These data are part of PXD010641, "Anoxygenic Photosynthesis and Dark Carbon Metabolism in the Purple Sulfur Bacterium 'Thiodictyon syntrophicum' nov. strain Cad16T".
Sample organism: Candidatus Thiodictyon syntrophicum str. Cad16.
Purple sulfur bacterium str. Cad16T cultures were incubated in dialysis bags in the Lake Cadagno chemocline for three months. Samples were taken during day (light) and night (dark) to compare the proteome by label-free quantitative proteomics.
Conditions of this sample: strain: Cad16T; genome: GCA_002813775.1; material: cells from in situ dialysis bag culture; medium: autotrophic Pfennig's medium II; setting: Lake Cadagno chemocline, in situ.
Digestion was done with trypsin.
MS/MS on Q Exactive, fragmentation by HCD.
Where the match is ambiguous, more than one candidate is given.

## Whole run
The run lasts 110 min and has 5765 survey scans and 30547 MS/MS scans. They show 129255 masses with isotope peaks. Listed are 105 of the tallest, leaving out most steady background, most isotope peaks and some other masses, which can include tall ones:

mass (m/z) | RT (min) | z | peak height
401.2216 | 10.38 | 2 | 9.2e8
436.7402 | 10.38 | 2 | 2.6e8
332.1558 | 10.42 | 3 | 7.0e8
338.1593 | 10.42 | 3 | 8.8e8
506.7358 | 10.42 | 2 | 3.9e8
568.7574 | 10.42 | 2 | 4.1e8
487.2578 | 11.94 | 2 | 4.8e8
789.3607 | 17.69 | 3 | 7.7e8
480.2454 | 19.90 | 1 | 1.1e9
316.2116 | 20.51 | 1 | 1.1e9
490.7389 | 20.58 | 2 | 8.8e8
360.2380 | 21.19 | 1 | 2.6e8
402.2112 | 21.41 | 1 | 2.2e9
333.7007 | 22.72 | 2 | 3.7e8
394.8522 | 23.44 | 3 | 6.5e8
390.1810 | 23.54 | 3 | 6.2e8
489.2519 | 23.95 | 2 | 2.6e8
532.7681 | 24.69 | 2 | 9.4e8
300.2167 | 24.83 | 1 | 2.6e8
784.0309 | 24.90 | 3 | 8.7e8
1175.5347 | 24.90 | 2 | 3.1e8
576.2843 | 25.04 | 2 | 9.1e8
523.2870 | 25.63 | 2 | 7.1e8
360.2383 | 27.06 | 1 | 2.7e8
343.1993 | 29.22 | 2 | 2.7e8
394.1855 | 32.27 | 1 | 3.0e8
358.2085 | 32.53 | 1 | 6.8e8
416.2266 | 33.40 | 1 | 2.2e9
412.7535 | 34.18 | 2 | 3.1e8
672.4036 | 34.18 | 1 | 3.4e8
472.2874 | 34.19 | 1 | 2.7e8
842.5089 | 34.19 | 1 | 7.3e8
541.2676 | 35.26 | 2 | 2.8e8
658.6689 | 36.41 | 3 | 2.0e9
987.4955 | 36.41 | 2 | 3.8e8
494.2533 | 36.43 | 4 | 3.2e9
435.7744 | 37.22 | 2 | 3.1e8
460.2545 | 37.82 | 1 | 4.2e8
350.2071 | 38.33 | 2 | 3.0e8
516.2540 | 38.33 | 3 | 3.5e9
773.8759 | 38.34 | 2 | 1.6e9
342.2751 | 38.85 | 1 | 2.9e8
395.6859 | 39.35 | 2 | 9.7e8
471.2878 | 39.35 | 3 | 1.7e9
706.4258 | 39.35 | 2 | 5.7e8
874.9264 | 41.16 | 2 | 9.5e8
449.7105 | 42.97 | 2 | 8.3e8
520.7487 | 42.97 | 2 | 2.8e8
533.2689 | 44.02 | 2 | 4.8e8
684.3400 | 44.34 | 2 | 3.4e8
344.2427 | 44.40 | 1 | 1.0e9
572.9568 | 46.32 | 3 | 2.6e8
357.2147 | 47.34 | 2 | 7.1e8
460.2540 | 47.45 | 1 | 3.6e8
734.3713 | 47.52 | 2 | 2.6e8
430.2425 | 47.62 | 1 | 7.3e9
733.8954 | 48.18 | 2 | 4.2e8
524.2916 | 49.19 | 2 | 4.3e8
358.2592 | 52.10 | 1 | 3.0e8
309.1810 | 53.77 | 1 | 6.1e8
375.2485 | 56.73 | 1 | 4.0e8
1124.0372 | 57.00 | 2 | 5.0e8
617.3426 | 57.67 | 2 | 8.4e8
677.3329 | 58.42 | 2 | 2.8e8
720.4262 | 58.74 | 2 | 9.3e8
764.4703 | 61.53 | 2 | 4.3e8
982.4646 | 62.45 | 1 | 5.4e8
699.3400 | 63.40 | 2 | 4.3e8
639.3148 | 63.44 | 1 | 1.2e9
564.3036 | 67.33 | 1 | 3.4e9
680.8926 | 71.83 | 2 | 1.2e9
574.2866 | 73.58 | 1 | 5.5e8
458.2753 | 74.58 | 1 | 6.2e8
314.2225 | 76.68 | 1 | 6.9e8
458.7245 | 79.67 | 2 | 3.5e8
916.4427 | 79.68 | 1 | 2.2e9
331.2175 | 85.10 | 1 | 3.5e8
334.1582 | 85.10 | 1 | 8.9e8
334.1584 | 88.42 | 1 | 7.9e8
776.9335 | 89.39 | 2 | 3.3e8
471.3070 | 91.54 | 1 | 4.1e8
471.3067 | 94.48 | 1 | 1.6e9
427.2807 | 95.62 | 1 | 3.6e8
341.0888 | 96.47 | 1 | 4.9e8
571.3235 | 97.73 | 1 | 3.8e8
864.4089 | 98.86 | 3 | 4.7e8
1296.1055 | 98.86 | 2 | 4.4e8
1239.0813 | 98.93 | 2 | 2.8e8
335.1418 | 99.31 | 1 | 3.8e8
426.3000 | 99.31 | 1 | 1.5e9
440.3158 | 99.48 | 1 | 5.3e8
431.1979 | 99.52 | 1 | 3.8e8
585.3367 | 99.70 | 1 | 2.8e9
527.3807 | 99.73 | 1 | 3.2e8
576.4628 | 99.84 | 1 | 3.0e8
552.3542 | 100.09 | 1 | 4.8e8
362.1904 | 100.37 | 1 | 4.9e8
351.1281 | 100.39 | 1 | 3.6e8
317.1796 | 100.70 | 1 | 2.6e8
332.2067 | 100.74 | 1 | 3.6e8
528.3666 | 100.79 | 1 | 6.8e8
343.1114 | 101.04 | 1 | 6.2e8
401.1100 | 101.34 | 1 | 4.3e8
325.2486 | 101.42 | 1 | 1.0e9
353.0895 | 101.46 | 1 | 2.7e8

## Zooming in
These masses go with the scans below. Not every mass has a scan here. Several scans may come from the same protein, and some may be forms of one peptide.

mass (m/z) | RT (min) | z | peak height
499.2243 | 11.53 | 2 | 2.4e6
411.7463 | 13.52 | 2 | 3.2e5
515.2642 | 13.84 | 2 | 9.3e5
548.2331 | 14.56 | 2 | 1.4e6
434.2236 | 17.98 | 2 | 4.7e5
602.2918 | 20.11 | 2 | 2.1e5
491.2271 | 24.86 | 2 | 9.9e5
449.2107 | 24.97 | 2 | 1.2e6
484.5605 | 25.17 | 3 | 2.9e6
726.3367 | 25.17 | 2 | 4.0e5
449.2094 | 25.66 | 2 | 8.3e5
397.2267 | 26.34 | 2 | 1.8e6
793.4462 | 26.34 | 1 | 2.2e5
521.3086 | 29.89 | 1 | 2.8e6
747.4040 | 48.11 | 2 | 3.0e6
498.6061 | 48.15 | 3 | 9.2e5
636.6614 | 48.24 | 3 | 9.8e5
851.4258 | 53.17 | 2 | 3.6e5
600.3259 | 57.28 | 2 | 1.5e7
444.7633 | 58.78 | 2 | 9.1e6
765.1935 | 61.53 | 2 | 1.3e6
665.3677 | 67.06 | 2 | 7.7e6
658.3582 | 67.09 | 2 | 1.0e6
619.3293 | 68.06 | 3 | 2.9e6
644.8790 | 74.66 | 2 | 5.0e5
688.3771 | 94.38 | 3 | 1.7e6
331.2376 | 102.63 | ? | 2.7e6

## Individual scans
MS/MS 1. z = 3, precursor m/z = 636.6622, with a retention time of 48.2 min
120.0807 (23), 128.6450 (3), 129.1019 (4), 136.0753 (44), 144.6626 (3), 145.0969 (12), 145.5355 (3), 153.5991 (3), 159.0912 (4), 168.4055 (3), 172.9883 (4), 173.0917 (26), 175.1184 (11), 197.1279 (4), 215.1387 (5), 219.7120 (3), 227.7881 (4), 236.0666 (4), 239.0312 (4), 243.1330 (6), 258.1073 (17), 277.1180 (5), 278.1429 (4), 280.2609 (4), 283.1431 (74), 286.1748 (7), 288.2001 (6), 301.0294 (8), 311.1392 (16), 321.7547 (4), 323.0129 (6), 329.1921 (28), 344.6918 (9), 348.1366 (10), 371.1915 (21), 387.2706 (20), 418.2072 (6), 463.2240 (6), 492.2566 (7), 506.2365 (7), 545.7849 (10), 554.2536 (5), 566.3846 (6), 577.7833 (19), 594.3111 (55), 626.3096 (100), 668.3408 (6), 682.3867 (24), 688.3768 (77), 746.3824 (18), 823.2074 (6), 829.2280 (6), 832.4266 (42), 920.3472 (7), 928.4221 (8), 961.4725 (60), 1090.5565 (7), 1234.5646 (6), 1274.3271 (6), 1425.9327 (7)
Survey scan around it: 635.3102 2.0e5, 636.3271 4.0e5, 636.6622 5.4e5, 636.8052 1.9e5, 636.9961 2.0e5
Ion assignments: {"a2+": 145.10, "b2+": 173.09, "y1+": 175.12, "b3+": 286.17, "y2+": 288.20, "internal LEQ": 371.19, "y3+": 387.27, "internal PPSSH": 506.24, "y10-CH4SO++": 545.78, "y10++": 577.78, "y11-CH4SO++": 594.31, "y11++": 626.31, "y6-CH4SO+": 682.39, "y6+": 746.38, "y10-CH4SO+": 1090.56}
Shortlist:
1) TALEQLPPSSHPM(+15.99)DVLR with an M+1 precursor, 0.99
Protein: Citrate synthase (THSYN_00365, A0A2K8U208, Candidatus Thiodictyon)

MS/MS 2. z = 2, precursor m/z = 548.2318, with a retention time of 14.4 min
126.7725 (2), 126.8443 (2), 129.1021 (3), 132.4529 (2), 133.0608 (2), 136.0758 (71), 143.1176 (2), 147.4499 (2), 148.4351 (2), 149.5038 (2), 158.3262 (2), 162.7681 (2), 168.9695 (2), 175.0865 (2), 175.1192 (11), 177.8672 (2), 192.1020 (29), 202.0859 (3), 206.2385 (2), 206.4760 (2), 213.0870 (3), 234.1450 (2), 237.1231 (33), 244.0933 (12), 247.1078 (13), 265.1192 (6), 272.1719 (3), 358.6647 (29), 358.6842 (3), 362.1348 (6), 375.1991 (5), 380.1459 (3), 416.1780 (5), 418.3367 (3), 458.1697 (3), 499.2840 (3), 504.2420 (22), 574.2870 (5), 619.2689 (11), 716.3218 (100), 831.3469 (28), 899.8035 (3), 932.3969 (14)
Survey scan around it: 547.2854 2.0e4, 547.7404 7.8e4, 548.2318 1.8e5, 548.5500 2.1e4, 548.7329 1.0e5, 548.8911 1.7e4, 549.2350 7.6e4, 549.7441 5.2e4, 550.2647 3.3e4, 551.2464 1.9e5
Ion assignments: {"imm Y": 136.08, "y1+": 175.12, "internal DP": 213.09, "a2+": 237.12, "b2-H2O+": 247.11, "b2+": 265.12, "y6++": 358.66, "b3-H2O+": 362.13, "y3+": 375.20, "b3+": 380.15, "y7++": 416.18, "y4+": 504.24, "y5+": 619.27, "y6+": 716.32, "y7+": 831.35, "y8+": 932.40}
Shortlist:
1) YTDPDEAER, 0.99
Protein: Citrate synthase (THSYN_00365, A0A2K8U208, Candidatus Thiodictyon)

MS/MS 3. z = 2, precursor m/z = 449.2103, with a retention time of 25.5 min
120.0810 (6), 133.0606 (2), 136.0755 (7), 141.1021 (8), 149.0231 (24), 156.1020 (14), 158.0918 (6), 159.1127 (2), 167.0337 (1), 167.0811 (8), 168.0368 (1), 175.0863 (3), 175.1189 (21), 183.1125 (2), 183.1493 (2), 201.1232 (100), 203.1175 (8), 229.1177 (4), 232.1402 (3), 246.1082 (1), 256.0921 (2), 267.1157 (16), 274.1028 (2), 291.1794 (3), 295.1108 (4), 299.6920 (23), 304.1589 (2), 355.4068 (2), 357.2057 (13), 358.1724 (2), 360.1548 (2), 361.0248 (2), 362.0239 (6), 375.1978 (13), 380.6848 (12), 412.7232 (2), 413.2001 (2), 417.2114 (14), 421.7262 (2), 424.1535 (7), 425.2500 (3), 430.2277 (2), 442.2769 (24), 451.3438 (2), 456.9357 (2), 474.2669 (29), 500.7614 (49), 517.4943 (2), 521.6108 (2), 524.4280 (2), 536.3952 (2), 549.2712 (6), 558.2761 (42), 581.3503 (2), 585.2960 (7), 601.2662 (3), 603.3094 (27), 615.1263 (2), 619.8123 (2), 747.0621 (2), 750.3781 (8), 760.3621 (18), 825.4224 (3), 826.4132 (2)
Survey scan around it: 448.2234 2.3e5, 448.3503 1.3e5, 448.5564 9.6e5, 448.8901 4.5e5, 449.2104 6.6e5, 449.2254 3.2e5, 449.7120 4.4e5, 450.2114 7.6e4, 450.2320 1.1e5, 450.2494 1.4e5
Ion assignments: {"imm F": 120.08, "y1-NH3+": 158.09, "y1+": 175.12, "a2+": 267.12, "b2+": 295.11, "y2+": 304.16, "y3-NH3+": 358.17, "b3-CH4SO+": 360.15, "y3+": 375.20, "precursor-CH4SO++": 417.21, "b3+": 424.15, "y4+": 474.27, "y5-H2O+": 585.30, "y5+": 603.31, "y6+": 750.38}
Shortlist:
1) M(+15.99)FEVAER, 0.99
Protein: Citrate synthase (THSYN_00365, A0A2K8U208, Candidatus Thiodictyon)

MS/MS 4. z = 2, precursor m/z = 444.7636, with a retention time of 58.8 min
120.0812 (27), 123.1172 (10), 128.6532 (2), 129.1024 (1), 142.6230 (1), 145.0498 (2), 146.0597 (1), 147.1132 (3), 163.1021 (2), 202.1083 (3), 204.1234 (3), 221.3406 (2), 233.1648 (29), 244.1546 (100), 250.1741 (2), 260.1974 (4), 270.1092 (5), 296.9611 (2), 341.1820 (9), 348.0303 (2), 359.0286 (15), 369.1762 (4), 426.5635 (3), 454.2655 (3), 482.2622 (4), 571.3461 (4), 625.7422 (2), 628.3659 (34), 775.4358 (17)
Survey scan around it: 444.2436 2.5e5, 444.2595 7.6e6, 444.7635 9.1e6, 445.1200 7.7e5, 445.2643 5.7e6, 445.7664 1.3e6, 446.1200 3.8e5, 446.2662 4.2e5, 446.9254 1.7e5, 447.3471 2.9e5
Ion assignments: {"imm F": 120.08, "y1-H2O+": 129.10, "y1+": 147.11, "a2+": 233.16, "y2+": 260.20, "internal GPD": 270.11, "internal GPDV": 369.18, "y5+": 571.35, "y6+": 628.37, "y7+": 775.44}
Shortlist:
1) LFGPDVLK, 0.90
Protein: Cytochrome b561 bacterial/Ni-hydrogenase domain-containing protein (THSYN_30980, A0A2K8UIK3, Candidatus Thiodictyon)

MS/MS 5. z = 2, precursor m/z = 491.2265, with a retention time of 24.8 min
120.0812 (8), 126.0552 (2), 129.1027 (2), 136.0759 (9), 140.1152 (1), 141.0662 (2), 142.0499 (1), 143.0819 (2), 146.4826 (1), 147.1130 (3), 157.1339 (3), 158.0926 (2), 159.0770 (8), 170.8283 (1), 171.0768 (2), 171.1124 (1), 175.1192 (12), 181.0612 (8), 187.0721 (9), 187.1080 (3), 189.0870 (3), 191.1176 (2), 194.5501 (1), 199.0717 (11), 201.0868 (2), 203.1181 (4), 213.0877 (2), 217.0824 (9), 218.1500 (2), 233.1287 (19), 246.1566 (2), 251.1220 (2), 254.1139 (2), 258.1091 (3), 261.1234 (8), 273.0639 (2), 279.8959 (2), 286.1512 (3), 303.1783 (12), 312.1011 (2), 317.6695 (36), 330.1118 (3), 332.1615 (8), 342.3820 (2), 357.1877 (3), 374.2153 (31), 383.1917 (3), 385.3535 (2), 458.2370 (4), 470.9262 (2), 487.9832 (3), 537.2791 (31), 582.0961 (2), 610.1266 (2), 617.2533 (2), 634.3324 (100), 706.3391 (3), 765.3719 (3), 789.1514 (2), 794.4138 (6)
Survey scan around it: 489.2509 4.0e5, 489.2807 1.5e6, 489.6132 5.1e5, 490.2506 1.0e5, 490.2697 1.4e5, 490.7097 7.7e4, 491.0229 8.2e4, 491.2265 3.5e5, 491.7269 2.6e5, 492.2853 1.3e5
Ion assignments: {"imm Y": 136.08, "y1-NH3+": 158.09, "y1+": 175.12, "a2+": 189.09, "b2-H2O+": 199.07, "b2+": 217.08, "internal PY-CO": 233.13, "y2+": 246.16, "internal PY": 261.12, "y3-NH3+": 286.15, "y3+": 303.18, "y6++": 317.67, "b3-H2O+": 330.11, "internal PYA": 332.16, "y4-NH3+": 357.19, "y4+": 374.22, "y7++": 383.19, "y5+": 537.28, "y6+": 634.33, "y7+": 765.37}
Shortlist:
1) ESMPYAGAR, 0.99
Protein: Citrate synthase (THSYN_00365, A0A2K8U208, Candidatus Thiodictyon)

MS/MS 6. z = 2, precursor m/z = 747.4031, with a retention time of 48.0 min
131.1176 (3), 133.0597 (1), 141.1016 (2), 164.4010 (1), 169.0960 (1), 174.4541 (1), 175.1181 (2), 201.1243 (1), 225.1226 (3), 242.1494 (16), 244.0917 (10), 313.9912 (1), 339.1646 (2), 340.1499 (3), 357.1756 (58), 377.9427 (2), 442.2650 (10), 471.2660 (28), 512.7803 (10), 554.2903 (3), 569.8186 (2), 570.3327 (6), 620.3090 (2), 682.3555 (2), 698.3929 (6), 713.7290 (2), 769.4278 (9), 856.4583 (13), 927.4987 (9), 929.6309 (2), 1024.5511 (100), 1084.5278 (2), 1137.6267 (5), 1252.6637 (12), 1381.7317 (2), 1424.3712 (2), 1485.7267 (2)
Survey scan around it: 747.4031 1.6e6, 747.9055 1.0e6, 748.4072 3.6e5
Ion assignments: {"internal PA-CO": 141.10, "internal PA": 169.10, "y1+": 175.12, "b2-NH3+": 225.12, "b2+": 242.15, "internal QD": 244.09, "b3-H2O+": 339.16, "b3-NH3+": 340.15, "b3+": 357.18, "y5+": 471.27, "y11++": 512.78, "internal PASAQV": 554.29, "y6+": 570.33, "y14-NH3++": 682.36, "y7+": 698.39, "y8+": 769.43, "y9+": 856.46, "y10+": 927.50, "y11+": 1024.55, "y12+": 1137.63, "y13+": 1252.66}
Shortlist:
1) LQDLPASAQVPGAAR, 0.90
Protein: Putative methylaconitate Delta-isomerase PrpF (THSYN_26570, A0A2K8UEZ5, Candidatus Thiodictyon)

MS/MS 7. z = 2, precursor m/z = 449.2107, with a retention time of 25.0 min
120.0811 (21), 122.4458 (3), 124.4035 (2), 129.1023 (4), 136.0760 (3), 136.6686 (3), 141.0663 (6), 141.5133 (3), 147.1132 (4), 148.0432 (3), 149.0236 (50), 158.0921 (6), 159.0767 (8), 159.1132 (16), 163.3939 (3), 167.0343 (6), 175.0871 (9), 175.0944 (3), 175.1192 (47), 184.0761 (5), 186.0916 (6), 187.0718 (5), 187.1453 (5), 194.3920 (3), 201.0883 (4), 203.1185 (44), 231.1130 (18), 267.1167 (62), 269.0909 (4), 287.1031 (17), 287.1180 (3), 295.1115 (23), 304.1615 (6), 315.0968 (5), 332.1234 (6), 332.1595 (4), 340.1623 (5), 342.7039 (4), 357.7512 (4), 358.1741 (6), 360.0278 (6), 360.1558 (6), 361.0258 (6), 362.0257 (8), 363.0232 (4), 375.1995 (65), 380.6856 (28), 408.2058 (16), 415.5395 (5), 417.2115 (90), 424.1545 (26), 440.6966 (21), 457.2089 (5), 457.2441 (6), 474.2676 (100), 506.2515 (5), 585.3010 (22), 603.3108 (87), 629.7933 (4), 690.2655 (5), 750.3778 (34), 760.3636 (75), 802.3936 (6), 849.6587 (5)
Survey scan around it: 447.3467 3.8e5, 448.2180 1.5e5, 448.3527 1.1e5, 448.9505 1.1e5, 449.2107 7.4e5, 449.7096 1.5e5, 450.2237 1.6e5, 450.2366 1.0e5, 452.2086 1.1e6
The same precursor as scan 3. The peaks in common include scan 3's b2+, b3+, y1+, y2+, y3+, y4+, y5+ and y6+.
Ion assignments: {"imm F": 120.08, "y1-NH3+": 158.09, "y1+": 175.12, "internal AE": 201.09, "b2-CH4SO+": 231.11, "a2+": 267.12, "b2+": 295.11, "y2+": 304.16, "y3-NH3+": 358.17, "b3-CH4SO+": 360.16, "y3+": 375.20, "precursor-CH4SO++": 417.21, "b3+": 424.15, "precursor-NH3++": 440.70, "y4-NH3+": 457.24, "y4+": 474.27, "y5-H2O+": 585.30, "y5+": 603.31, "y6+": 750.38}
Shortlist:
1) M(+15.99)FEVAER, 0.99
Protein: Citrate synthase (THSYN_00365, A0A2K8U208, Candidatus Thiodictyon)

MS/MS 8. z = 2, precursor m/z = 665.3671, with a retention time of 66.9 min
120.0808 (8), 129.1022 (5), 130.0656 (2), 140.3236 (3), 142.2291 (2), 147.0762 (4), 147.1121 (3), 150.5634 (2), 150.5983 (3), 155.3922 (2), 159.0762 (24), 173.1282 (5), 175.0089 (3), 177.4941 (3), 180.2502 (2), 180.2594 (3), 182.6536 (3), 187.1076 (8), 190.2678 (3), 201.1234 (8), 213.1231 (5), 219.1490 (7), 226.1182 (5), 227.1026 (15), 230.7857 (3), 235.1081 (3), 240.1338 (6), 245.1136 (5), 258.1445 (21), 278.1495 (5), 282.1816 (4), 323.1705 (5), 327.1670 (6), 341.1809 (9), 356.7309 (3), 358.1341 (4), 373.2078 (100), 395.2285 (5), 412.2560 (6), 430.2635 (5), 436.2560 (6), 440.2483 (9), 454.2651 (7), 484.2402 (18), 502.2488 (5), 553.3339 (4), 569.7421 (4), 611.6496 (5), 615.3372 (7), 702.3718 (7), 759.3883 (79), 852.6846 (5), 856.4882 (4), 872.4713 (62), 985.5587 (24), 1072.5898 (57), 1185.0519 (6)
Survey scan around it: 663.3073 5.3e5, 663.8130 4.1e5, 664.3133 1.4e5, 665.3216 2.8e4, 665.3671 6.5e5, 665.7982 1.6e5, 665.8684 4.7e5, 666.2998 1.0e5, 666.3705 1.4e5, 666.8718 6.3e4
Ion assignments: {"y1-H2O+": 129.10, "y1+": 147.11, "b2+": 159.08, "internal SL-CO": 173.13, "internal VS": 187.11, "internal SL": 201.12, "internal EP": 227.10, "b3-H2O+": 240.13, "b3+": 258.14, "b4-H2O+": 327.17, "y3+": 373.21, "b5-H2O+": 440.25, "y4-H2O+": 484.24, "y4+": 502.25, "b6-H2O+": 553.33, "y5+": 615.34, "y6+": 702.37, "y7+": 759.39, "y8+": 872.47, "y9+": 985.56, "y10+": 1072.59}
Shortlist:
1) TGVSLLGSLEPEK, 0.99
Protein: Citrate synthase (THSYN_00365, A0A2K8U208, Candidatus Thiodictyon)

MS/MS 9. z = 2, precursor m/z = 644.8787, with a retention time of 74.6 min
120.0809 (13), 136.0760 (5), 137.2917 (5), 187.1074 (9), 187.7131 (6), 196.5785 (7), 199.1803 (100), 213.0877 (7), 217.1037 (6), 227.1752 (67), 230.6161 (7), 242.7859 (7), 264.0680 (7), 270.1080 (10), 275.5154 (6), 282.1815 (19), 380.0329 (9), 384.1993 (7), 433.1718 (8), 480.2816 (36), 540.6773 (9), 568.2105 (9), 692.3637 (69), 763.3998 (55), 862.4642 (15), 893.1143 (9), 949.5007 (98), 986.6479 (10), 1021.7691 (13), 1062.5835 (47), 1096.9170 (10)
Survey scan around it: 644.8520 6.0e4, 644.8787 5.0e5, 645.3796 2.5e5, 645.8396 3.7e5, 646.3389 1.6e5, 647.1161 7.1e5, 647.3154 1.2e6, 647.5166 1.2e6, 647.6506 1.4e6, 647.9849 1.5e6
Ion assignments: {"imm Y": 136.08, "internal SV": 187.11, "a2+": 199.18, "internal PD": 213.09, "b2+": 227.18, "internal PDG": 270.11, "internal PDGY": 433.17, "y4+": 480.28, "y6+": 692.36, "y7+": 763.40, "y8+": 862.46, "y9+": 949.50, "y10+": 1062.58}
Shortlist:
1) LLISVAPDGYLK, 0.99
Protein: Cephalosporin hydroxylase (THSYN_26645, A0A2K8UF38, Candidatus Thiodictyon)

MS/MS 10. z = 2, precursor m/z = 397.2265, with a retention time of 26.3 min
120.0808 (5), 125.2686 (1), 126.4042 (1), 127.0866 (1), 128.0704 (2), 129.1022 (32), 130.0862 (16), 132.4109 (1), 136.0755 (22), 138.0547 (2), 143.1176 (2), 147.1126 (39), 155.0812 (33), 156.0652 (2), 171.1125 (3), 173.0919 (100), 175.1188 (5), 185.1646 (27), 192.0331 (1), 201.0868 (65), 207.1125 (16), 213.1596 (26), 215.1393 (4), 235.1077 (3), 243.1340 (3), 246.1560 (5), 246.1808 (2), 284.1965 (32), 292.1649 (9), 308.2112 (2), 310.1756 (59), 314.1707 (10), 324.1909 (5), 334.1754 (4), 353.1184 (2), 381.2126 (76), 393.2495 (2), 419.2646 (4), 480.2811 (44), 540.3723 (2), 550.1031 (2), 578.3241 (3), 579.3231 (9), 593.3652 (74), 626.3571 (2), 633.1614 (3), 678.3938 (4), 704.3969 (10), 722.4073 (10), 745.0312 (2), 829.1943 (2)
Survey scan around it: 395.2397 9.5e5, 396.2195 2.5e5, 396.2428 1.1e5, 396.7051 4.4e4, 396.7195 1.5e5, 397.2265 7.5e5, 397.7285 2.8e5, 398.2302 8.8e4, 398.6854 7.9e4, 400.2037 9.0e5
Ion assignments: {"y1-H2O+": 129.10, "y1-NH3+": 130.09, "imm Y": 136.08, "internal VA-CO": 143.12, "y1+": 147.11, "internal VA": 171.11, "a2+": 173.09, "internal LV-CO": 185.16, "b2+": 201.09, "internal AY-CO": 207.11, "internal LV": 213.16, "internal EL-CO": 215.14, "internal AY": 235.11, "internal EL": 243.13, "internal LVA": 284.20, "y2-H2O+": 292.16, "y2+": 310.18, "b3+": 314.17, "internal VAY": 334.18, "y3+": 381.21, "y4+": 480.28, "y5+": 593.37, "y6-H2O+": 704.40, "y6+": 722.41}
Shortlist:
1) AELVAYK, 0.99
Protein: Citrate synthase (THSYN_00365, A0A2K8U208, Candidatus Thiodictyon)

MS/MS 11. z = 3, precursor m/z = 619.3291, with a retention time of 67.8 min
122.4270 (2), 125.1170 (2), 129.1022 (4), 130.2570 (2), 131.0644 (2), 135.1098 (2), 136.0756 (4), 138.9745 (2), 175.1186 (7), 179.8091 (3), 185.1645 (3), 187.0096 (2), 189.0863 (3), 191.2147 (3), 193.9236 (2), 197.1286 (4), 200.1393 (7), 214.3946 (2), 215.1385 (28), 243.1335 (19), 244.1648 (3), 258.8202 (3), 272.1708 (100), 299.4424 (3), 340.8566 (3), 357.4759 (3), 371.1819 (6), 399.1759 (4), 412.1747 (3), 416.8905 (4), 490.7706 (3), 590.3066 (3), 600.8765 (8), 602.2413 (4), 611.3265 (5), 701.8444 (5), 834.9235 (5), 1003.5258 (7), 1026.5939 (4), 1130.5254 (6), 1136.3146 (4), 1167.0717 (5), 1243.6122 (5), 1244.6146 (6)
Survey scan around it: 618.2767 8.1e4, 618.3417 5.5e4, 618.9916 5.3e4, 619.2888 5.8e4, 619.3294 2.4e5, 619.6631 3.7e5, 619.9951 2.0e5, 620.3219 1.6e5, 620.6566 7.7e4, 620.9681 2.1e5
Ion assignments: no assignments
Shortlist: unassigned

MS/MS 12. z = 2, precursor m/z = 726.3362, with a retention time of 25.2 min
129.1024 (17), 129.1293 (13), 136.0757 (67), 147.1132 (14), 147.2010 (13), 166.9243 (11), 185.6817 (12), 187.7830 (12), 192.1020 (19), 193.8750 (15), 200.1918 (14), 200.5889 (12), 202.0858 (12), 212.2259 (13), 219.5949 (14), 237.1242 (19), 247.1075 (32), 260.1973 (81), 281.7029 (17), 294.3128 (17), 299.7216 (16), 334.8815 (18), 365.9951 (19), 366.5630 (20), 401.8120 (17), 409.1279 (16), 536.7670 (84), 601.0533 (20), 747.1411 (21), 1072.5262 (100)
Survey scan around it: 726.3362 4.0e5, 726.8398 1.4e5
Ion assignments: {"y1-H2O+": 129.10, "imm Y": 136.08, "y1+": 147.11, "a2+": 237.12, "b2-H2O+": 247.11, "y2+": 260.20, "y9++": 536.77, "y9+": 1072.53}
Shortlist:
1) YTDPDEAERDIK, 0.90
Protein: Citrate synthase (THSYN_00365, A0A2K8U208, Candidatus Thiodictyon)

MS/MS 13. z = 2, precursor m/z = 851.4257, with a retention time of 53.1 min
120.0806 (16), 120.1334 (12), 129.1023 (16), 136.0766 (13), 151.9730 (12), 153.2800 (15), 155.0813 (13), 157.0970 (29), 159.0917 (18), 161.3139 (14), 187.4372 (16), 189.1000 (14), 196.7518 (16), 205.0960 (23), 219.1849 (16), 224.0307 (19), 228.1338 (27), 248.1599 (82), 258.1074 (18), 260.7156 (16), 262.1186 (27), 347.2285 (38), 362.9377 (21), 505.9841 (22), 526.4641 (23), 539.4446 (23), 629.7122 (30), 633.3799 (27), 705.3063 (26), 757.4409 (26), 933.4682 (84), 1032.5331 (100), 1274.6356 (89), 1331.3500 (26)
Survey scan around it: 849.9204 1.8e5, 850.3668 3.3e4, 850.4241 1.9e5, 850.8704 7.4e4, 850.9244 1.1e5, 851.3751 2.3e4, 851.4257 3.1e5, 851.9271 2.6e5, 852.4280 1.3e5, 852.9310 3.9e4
Ion assignments: {"a2+": 129.10, "b2+": 157.10, "imm W": 159.09, "b3+": 228.13, "y2+": 248.16, "internal GAE": 258.11, "y3+": 347.23, "y8+": 933.47, "y9+": 1032.53, "y11+": 1274.64}
Shortlist:
1) VGAEANQVDGEWVVTK, 0.90
Protein: Putative methylaconitate Delta-isomerase PrpF (THSYN_26570, A0A2K8UEZ5, Candidatus Thiodictyon)

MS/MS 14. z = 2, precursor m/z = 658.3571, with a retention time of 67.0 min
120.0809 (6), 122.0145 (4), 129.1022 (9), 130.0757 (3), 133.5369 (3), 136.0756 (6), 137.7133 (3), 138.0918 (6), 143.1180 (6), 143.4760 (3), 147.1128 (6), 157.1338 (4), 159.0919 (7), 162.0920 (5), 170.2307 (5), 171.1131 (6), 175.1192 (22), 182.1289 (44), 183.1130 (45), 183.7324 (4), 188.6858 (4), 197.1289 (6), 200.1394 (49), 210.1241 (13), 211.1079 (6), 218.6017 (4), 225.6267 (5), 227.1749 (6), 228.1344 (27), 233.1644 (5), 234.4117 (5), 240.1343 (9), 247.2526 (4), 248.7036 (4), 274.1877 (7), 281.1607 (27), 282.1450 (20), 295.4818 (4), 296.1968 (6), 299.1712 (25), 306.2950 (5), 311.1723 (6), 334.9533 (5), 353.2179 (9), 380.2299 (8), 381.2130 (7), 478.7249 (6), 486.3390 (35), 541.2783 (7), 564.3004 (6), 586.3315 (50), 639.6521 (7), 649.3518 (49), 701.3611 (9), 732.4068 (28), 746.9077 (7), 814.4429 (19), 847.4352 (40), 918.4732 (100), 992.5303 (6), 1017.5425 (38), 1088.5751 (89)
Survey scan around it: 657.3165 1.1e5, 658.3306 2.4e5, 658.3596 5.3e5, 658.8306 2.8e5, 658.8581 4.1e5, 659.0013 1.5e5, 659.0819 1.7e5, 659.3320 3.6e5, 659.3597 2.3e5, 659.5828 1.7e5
Ion assignments: {"internal VA-CO": 143.12, "internal VA": 171.11, "y1+": 175.12, "a2+": 200.14, "b2-H2O+": 210.12, "b2-NH3+": 211.11, "b2+": 228.13, "y2+": 274.19, "b3-H2O+": 281.16, "b3-NH3+": 282.15, "b3+": 299.17, "b4-H2O+": 380.23, "b4-NH3+": 381.21, "y4+": 486.34, "precursor-H2O++": 649.35, "y6+": 732.41, "y7+": 847.44, "y8+": 918.47, "y9+": 1017.54, "y10+": 1088.58}
Shortlist:
1) QVAVADMDVLVR, 0.99
Protein: Putative methylaconitate Delta-isomerase PrpF (THSYN_26570, A0A2K8UEZ5, Candidatus Thiodictyon)

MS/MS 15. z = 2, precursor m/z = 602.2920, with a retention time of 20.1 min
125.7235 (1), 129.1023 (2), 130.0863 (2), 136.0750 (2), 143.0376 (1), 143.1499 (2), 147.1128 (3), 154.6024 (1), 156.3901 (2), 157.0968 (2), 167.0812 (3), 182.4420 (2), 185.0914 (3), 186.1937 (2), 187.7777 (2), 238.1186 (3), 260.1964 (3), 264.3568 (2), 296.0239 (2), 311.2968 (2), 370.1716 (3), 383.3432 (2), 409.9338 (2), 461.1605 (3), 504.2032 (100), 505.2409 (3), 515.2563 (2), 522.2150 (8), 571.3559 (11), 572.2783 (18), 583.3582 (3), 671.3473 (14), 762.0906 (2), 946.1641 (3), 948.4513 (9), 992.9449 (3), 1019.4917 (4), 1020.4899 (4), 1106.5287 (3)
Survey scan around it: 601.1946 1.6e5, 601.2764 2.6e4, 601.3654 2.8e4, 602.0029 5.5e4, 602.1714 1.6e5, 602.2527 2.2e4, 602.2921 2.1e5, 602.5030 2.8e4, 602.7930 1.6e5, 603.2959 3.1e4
Ion assignments: {"imm Y": 136.08, "a2+": 157.10, "b2-H2O+": 167.08, "b2+": 185.09, "b3-H2O+": 238.12, "b4+": 370.17, "y4+": 515.26, "y5+": 572.28, "y6+": 671.35, "y8+": 948.45, "y9+": 1019.49, "y9+ 13C": 1020.49, "y10+": 1106.53}
Shortlist:
1) PSANYVGPENR, 0.99
Protein: Citrate synthase (THSYN_00365, A0A2K8U208, Candidatus Thiodictyon)

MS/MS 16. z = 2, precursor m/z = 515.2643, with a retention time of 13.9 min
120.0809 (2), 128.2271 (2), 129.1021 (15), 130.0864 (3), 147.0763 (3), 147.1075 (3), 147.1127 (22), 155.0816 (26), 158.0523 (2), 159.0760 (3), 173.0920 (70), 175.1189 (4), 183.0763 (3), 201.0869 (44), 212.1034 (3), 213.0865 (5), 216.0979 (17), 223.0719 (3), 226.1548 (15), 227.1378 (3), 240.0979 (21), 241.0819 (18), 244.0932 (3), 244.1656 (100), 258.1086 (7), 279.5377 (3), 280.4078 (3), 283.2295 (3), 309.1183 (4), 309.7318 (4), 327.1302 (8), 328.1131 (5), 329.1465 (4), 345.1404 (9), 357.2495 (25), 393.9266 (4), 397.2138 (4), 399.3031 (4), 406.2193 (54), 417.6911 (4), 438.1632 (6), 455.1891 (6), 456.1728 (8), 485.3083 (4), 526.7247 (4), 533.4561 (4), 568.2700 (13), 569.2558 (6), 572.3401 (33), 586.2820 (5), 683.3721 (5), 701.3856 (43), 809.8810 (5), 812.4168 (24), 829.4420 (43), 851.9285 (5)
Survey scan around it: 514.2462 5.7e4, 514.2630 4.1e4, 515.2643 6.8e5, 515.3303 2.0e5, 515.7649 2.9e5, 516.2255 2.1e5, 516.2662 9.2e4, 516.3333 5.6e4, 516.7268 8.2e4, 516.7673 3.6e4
Ion assignments: {"y1-H2O+": 129.10, "y1-NH3+": 130.09, "y1+": 147.11, "a2+": 173.09, "b2-H2O+": 183.08, "b2+": 201.09, "internal SQ": 216.10, "y2-H2O+": 226.15, "y2-NH3+": 227.14, "internal EQ-H2O": 240.10, "y2+": 244.17, "internal EQ": 258.11, "internal QES-H2O": 327.13, "b3+": 329.15, "internal QES": 345.14, "y3+": 357.25, "y7-H2O++": 406.22, "y4+": 485.31, "y5+": 572.34, "y6-H2O+": 683.37, "y6+": 701.39, "y7-NH3+": 812.42, "y7+": 829.44}
Shortlist:
1) AEQESQLPK, 0.99
Protein: Citrate synthase (THSYN_00365, A0A2K8U208, Candidatus Thiodictyon)

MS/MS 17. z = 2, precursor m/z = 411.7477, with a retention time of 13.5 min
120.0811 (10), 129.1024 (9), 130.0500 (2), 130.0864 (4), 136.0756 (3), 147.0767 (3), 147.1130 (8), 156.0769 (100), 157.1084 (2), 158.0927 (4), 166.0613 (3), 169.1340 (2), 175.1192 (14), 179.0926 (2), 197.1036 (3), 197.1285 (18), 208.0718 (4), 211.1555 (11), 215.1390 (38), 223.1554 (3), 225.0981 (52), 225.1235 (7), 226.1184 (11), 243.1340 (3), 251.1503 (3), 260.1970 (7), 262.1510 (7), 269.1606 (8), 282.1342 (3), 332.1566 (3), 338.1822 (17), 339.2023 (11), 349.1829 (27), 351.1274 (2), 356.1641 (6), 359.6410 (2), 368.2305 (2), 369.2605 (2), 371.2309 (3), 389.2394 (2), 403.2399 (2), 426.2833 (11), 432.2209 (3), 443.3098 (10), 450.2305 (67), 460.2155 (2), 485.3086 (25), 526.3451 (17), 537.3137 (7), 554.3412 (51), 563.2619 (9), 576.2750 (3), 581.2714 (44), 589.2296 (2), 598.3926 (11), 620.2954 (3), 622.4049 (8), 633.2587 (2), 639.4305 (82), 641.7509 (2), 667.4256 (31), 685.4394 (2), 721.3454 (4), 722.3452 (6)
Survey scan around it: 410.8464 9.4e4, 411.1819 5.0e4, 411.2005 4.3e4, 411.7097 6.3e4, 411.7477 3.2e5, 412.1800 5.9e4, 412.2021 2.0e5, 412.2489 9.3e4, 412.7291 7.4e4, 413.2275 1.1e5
Ion assignments: {"y1-H2O+": 129.10, "y1-NH3+": 130.09, "y1+": 147.11, "a2+": 197.10, "b2+": 225.10, "y2+": 260.20, "b3+": 338.18, "y6++": 368.23, "y3-NH3+": 371.23, "y4+": 485.31, "y5+": 598.39}
Shortlist:
1) SHIPQIK, 0.75
2) another sequence or form, 0.25
Protein: Putative methylaconitate Delta-isomerase PrpF (THSYN_26570, A0A2K8UEZ5, Candidatus Thiodictyon), if the peptide is right

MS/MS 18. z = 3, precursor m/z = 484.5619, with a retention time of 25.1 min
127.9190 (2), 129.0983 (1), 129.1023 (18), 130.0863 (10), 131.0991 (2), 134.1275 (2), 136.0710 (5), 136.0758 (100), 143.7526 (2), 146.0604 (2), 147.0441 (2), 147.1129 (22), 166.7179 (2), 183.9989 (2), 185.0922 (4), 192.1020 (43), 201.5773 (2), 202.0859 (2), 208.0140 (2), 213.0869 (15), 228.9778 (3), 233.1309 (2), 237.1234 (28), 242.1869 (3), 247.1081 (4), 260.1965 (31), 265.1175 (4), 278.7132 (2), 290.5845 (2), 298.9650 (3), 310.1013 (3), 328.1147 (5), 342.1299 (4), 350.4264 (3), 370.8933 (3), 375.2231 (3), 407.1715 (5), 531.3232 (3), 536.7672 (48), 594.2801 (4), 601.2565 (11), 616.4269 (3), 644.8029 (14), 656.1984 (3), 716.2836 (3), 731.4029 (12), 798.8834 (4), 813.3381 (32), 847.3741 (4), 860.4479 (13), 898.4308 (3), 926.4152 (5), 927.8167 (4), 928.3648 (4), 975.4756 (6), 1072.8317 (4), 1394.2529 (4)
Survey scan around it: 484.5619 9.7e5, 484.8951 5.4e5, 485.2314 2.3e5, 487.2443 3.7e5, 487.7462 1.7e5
The same neutral mass as scan 12, at another charge and at about the same time. Shared peaks include scan 12's y1+, y2+ and y9++.
Ion assignments: {"y1-H2O+": 129.10, "y1-NH3+": 130.09, "imm Y": 136.08, "y1+": 147.11, "internal DP-CO": 185.09, "internal DP": 213.09, "a2+": 237.12, "y2-H2O+": 242.19, "b2-H2O+": 247.11, "y2+": 260.20, "b2+": 265.12, "internal DPD": 328.11, "internal PDE": 342.13, "y3+": 375.22, "y4+": 531.32, "y9++": 536.77, "y10++": 594.28, "y11++": 644.80, "y6+": 731.40, "y7+": 860.45, "y8+": 975.48}
Shortlist:
1) YTDPDEAERDIK, 0.99
Protein: Citrate synthase (THSYN_00365, A0A2K8U208, Candidatus Thiodictyon)

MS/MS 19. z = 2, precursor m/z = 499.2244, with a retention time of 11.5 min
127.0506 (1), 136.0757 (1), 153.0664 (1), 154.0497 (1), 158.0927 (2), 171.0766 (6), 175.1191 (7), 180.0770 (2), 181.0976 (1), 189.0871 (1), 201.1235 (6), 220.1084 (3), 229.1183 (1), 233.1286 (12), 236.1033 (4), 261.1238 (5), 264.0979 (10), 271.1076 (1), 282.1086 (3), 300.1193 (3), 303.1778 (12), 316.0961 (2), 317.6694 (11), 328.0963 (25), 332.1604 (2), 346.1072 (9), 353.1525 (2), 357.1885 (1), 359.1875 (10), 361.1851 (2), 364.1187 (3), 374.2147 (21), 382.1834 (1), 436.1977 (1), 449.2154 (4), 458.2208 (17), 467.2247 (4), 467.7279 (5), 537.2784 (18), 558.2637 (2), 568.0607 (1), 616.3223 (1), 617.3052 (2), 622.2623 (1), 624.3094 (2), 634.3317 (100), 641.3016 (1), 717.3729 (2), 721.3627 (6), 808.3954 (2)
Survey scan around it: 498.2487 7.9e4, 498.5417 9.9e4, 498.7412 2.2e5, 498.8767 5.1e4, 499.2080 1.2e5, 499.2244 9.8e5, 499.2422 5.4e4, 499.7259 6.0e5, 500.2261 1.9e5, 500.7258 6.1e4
Relative to scan 5, the neutral mass is about 16.00 Da heavier. The peaks in common include that scan's y1+, y3+, y4+, y5+, y6+ and y6++.
Ion assignments: {"imm Y": 136.08, "y1-NH3+": 158.09, "y1+": 175.12, "a2+": 189.09, "internal PY-CO": 233.13, "internal PY": 261.12, "b3-CH4SO+": 300.12, "y3+": 303.18, "y6++": 317.67, "internal PYA": 332.16, "b3-H2O+": 346.11, "y4-NH3+": 357.19, "b3+": 364.12, "y4+": 374.21, "precursor-CH4SO++": 467.22, "y5+": 537.28, "y6-NH3+": 617.31, "y6+": 634.33, "y7-CH4SO+": 717.37}
Shortlist:
1) ESM(+15.99)PYAGAR, 0.98
Protein: Citrate synthase (THSYN_00365, A0A2K8U208, Candidatus Thiodictyon)

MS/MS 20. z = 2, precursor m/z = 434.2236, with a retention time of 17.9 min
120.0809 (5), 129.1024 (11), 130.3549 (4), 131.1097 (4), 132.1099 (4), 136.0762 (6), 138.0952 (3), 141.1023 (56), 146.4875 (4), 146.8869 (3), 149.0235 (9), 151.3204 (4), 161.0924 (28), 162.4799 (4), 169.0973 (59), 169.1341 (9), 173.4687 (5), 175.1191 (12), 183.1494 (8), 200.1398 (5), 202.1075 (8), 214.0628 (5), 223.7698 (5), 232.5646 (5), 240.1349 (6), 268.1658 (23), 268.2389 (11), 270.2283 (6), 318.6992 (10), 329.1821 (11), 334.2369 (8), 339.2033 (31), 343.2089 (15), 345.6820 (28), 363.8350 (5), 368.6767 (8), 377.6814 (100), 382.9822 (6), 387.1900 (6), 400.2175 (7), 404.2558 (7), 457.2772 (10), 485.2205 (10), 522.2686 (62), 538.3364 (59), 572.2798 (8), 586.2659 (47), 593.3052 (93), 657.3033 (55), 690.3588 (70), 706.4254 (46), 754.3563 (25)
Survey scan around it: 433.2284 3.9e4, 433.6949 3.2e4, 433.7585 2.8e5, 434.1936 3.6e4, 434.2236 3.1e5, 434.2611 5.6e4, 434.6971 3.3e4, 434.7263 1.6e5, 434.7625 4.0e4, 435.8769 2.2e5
Ion assignments: {"imm Y": 136.08, "y1+": 175.12, "a2+": 183.15, "y6-CH4SO++": 345.68, "y6-H2O++": 368.68, "y6++": 377.68, "y3+": 485.22, "y4-CH4SO+": 522.27, "y4+": 586.27, "y5-CH4SO+": 593.31, "y5+": 657.30, "y6-CH4SO+": 690.36, "y6+": 754.36}
Shortlist:
1) IPATYM(+15.99)R, 0.99
Protein: Putative methylaconitate Delta-isomerase PrpF (THSYN_26570, A0A2K8UEZ5, Candidatus Thiodictyon)

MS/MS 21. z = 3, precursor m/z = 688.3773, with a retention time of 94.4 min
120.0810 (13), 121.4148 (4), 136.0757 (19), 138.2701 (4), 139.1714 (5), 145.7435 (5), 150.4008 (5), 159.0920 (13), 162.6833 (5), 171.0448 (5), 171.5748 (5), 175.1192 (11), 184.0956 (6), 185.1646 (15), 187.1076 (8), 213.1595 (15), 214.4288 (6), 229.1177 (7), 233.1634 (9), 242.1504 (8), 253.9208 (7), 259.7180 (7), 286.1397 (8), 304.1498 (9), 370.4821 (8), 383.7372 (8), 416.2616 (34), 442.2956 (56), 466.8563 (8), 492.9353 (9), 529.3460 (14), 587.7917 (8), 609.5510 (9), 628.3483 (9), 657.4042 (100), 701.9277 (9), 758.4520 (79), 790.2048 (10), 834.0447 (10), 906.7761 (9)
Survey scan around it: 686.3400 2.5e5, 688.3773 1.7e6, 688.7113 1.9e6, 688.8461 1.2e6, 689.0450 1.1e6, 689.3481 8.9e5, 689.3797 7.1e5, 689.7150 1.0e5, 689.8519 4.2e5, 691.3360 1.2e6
Ion assignments: {"imm Y": 136.08, "y1+": 175.12, "a2+": 185.16, "b2+": 213.16, "internal DI": 229.12, "internal IAG": 242.15, "y4+": 416.26, "y5+": 529.35, "y7+": 657.40, "y8+": 758.45}
Shortlist:
1) VIAGTNSDIYSAITGAIGALR, 0.90
Protein: Citrate synthase (THSYN_00365, A0A2K8U208, Candidatus Thiodictyon)

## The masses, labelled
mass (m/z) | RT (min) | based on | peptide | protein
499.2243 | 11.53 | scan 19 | ESM(+15.99)PYAGAR | Citrate synthase (A0A2K8U208)
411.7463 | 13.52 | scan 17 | SHIPQIK (uncertain) | Putative methylaconitate Delta-isomerase PrpF (A0A2K8UEZ5), if the peptide is right
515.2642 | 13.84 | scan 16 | AEQESQLPK | Citrate synthase (A0A2K8U208)
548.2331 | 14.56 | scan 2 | YTDPDEAER | Citrate synthase (A0A2K8U208)
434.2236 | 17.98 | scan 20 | IPATYM(+15.99)R | Putative methylaconitate Delta-isomerase PrpF (A0A2K8UEZ5)
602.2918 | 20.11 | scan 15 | PSANYVGPENR | Citrate synthase (A0A2K8U208)
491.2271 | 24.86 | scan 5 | ESMPYAGAR | Citrate synthase (A0A2K8U208)
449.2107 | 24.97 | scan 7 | M(+15.99)FEVAER | Citrate synthase (A0A2K8U208)
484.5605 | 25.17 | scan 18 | YTDPDEAERDIK | Citrate synthase (A0A2K8U208)
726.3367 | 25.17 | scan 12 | YTDPDEAERDIK | Citrate synthase (A0A2K8U208)
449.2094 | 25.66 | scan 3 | M(+15.99)FEVAER | Citrate synthase (A0A2K8U208)
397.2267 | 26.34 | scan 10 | AELVAYK | Citrate synthase (A0A2K8U208)
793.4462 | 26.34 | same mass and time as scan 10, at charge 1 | AELVAYK | Citrate synthase (A0A2K8U208)
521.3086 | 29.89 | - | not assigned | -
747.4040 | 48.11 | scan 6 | LQDLPASAQVPGAAR | Putative methylaconitate Delta-isomerase PrpF (A0A2K8UEZ5)
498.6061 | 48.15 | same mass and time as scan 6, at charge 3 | LQDLPASAQVPGAAR | Putative methylaconitate Delta-isomerase PrpF (A0A2K8UEZ5)
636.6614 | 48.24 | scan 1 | TALEQLPPSSHPM(+15.99)DVLR with an M+1 precursor | Citrate synthase (A0A2K8U208)
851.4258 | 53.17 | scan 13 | VGAEANQVDGEWVVTK | Putative methylaconitate Delta-isomerase PrpF (A0A2K8UEZ5)
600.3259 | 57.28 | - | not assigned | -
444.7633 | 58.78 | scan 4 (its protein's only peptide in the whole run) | LFGPDVLK | Cytochrome b561 bacterial/Ni-hydrogenase domain-containing protein (A0A2K8UIK3) (rests on one peptide)
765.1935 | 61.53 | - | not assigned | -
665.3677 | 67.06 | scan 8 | TGVSLLGSLEPEK | Citrate synthase (A0A2K8U208)
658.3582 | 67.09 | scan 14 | QVAVADMDVLVR | Putative methylaconitate Delta-isomerase PrpF (A0A2K8UEZ5)
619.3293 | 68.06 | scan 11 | not assigned | -
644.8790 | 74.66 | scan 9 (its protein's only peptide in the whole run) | LLISVAPDGYLK | Cephalosporin hydroxylase (A0A2K8UF38) (rests on one peptide)
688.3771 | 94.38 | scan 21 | VIAGTNSDIYSAITGAIGALR | Citrate synthase (A0A2K8U208)
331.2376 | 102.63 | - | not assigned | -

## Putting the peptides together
- Scans 1, 2, 3, 5, 7, 8, 10, 12, 15, 16, 18, 19 and 21: 10 peptides of Citrate synthase (THSYN_00365, A0A2K8U208, Candidatus Thiodictyon). These scans cover residues 2-10, 69-75, 90-128, 206-226, 244-255, 298-304 and 365-375 of its 383 residues.
- Scans 6, 13, 14 and 20: 4 peptides of Putative methylaconitate Delta-isomerase PrpF (THSYN_26570, A0A2K8UEZ5, Candidatus Thiodictyon). These scans cover residues 9-15, 26-40, 295-306 and 359-374 of its 397 residues. Scan 17 may belong here too.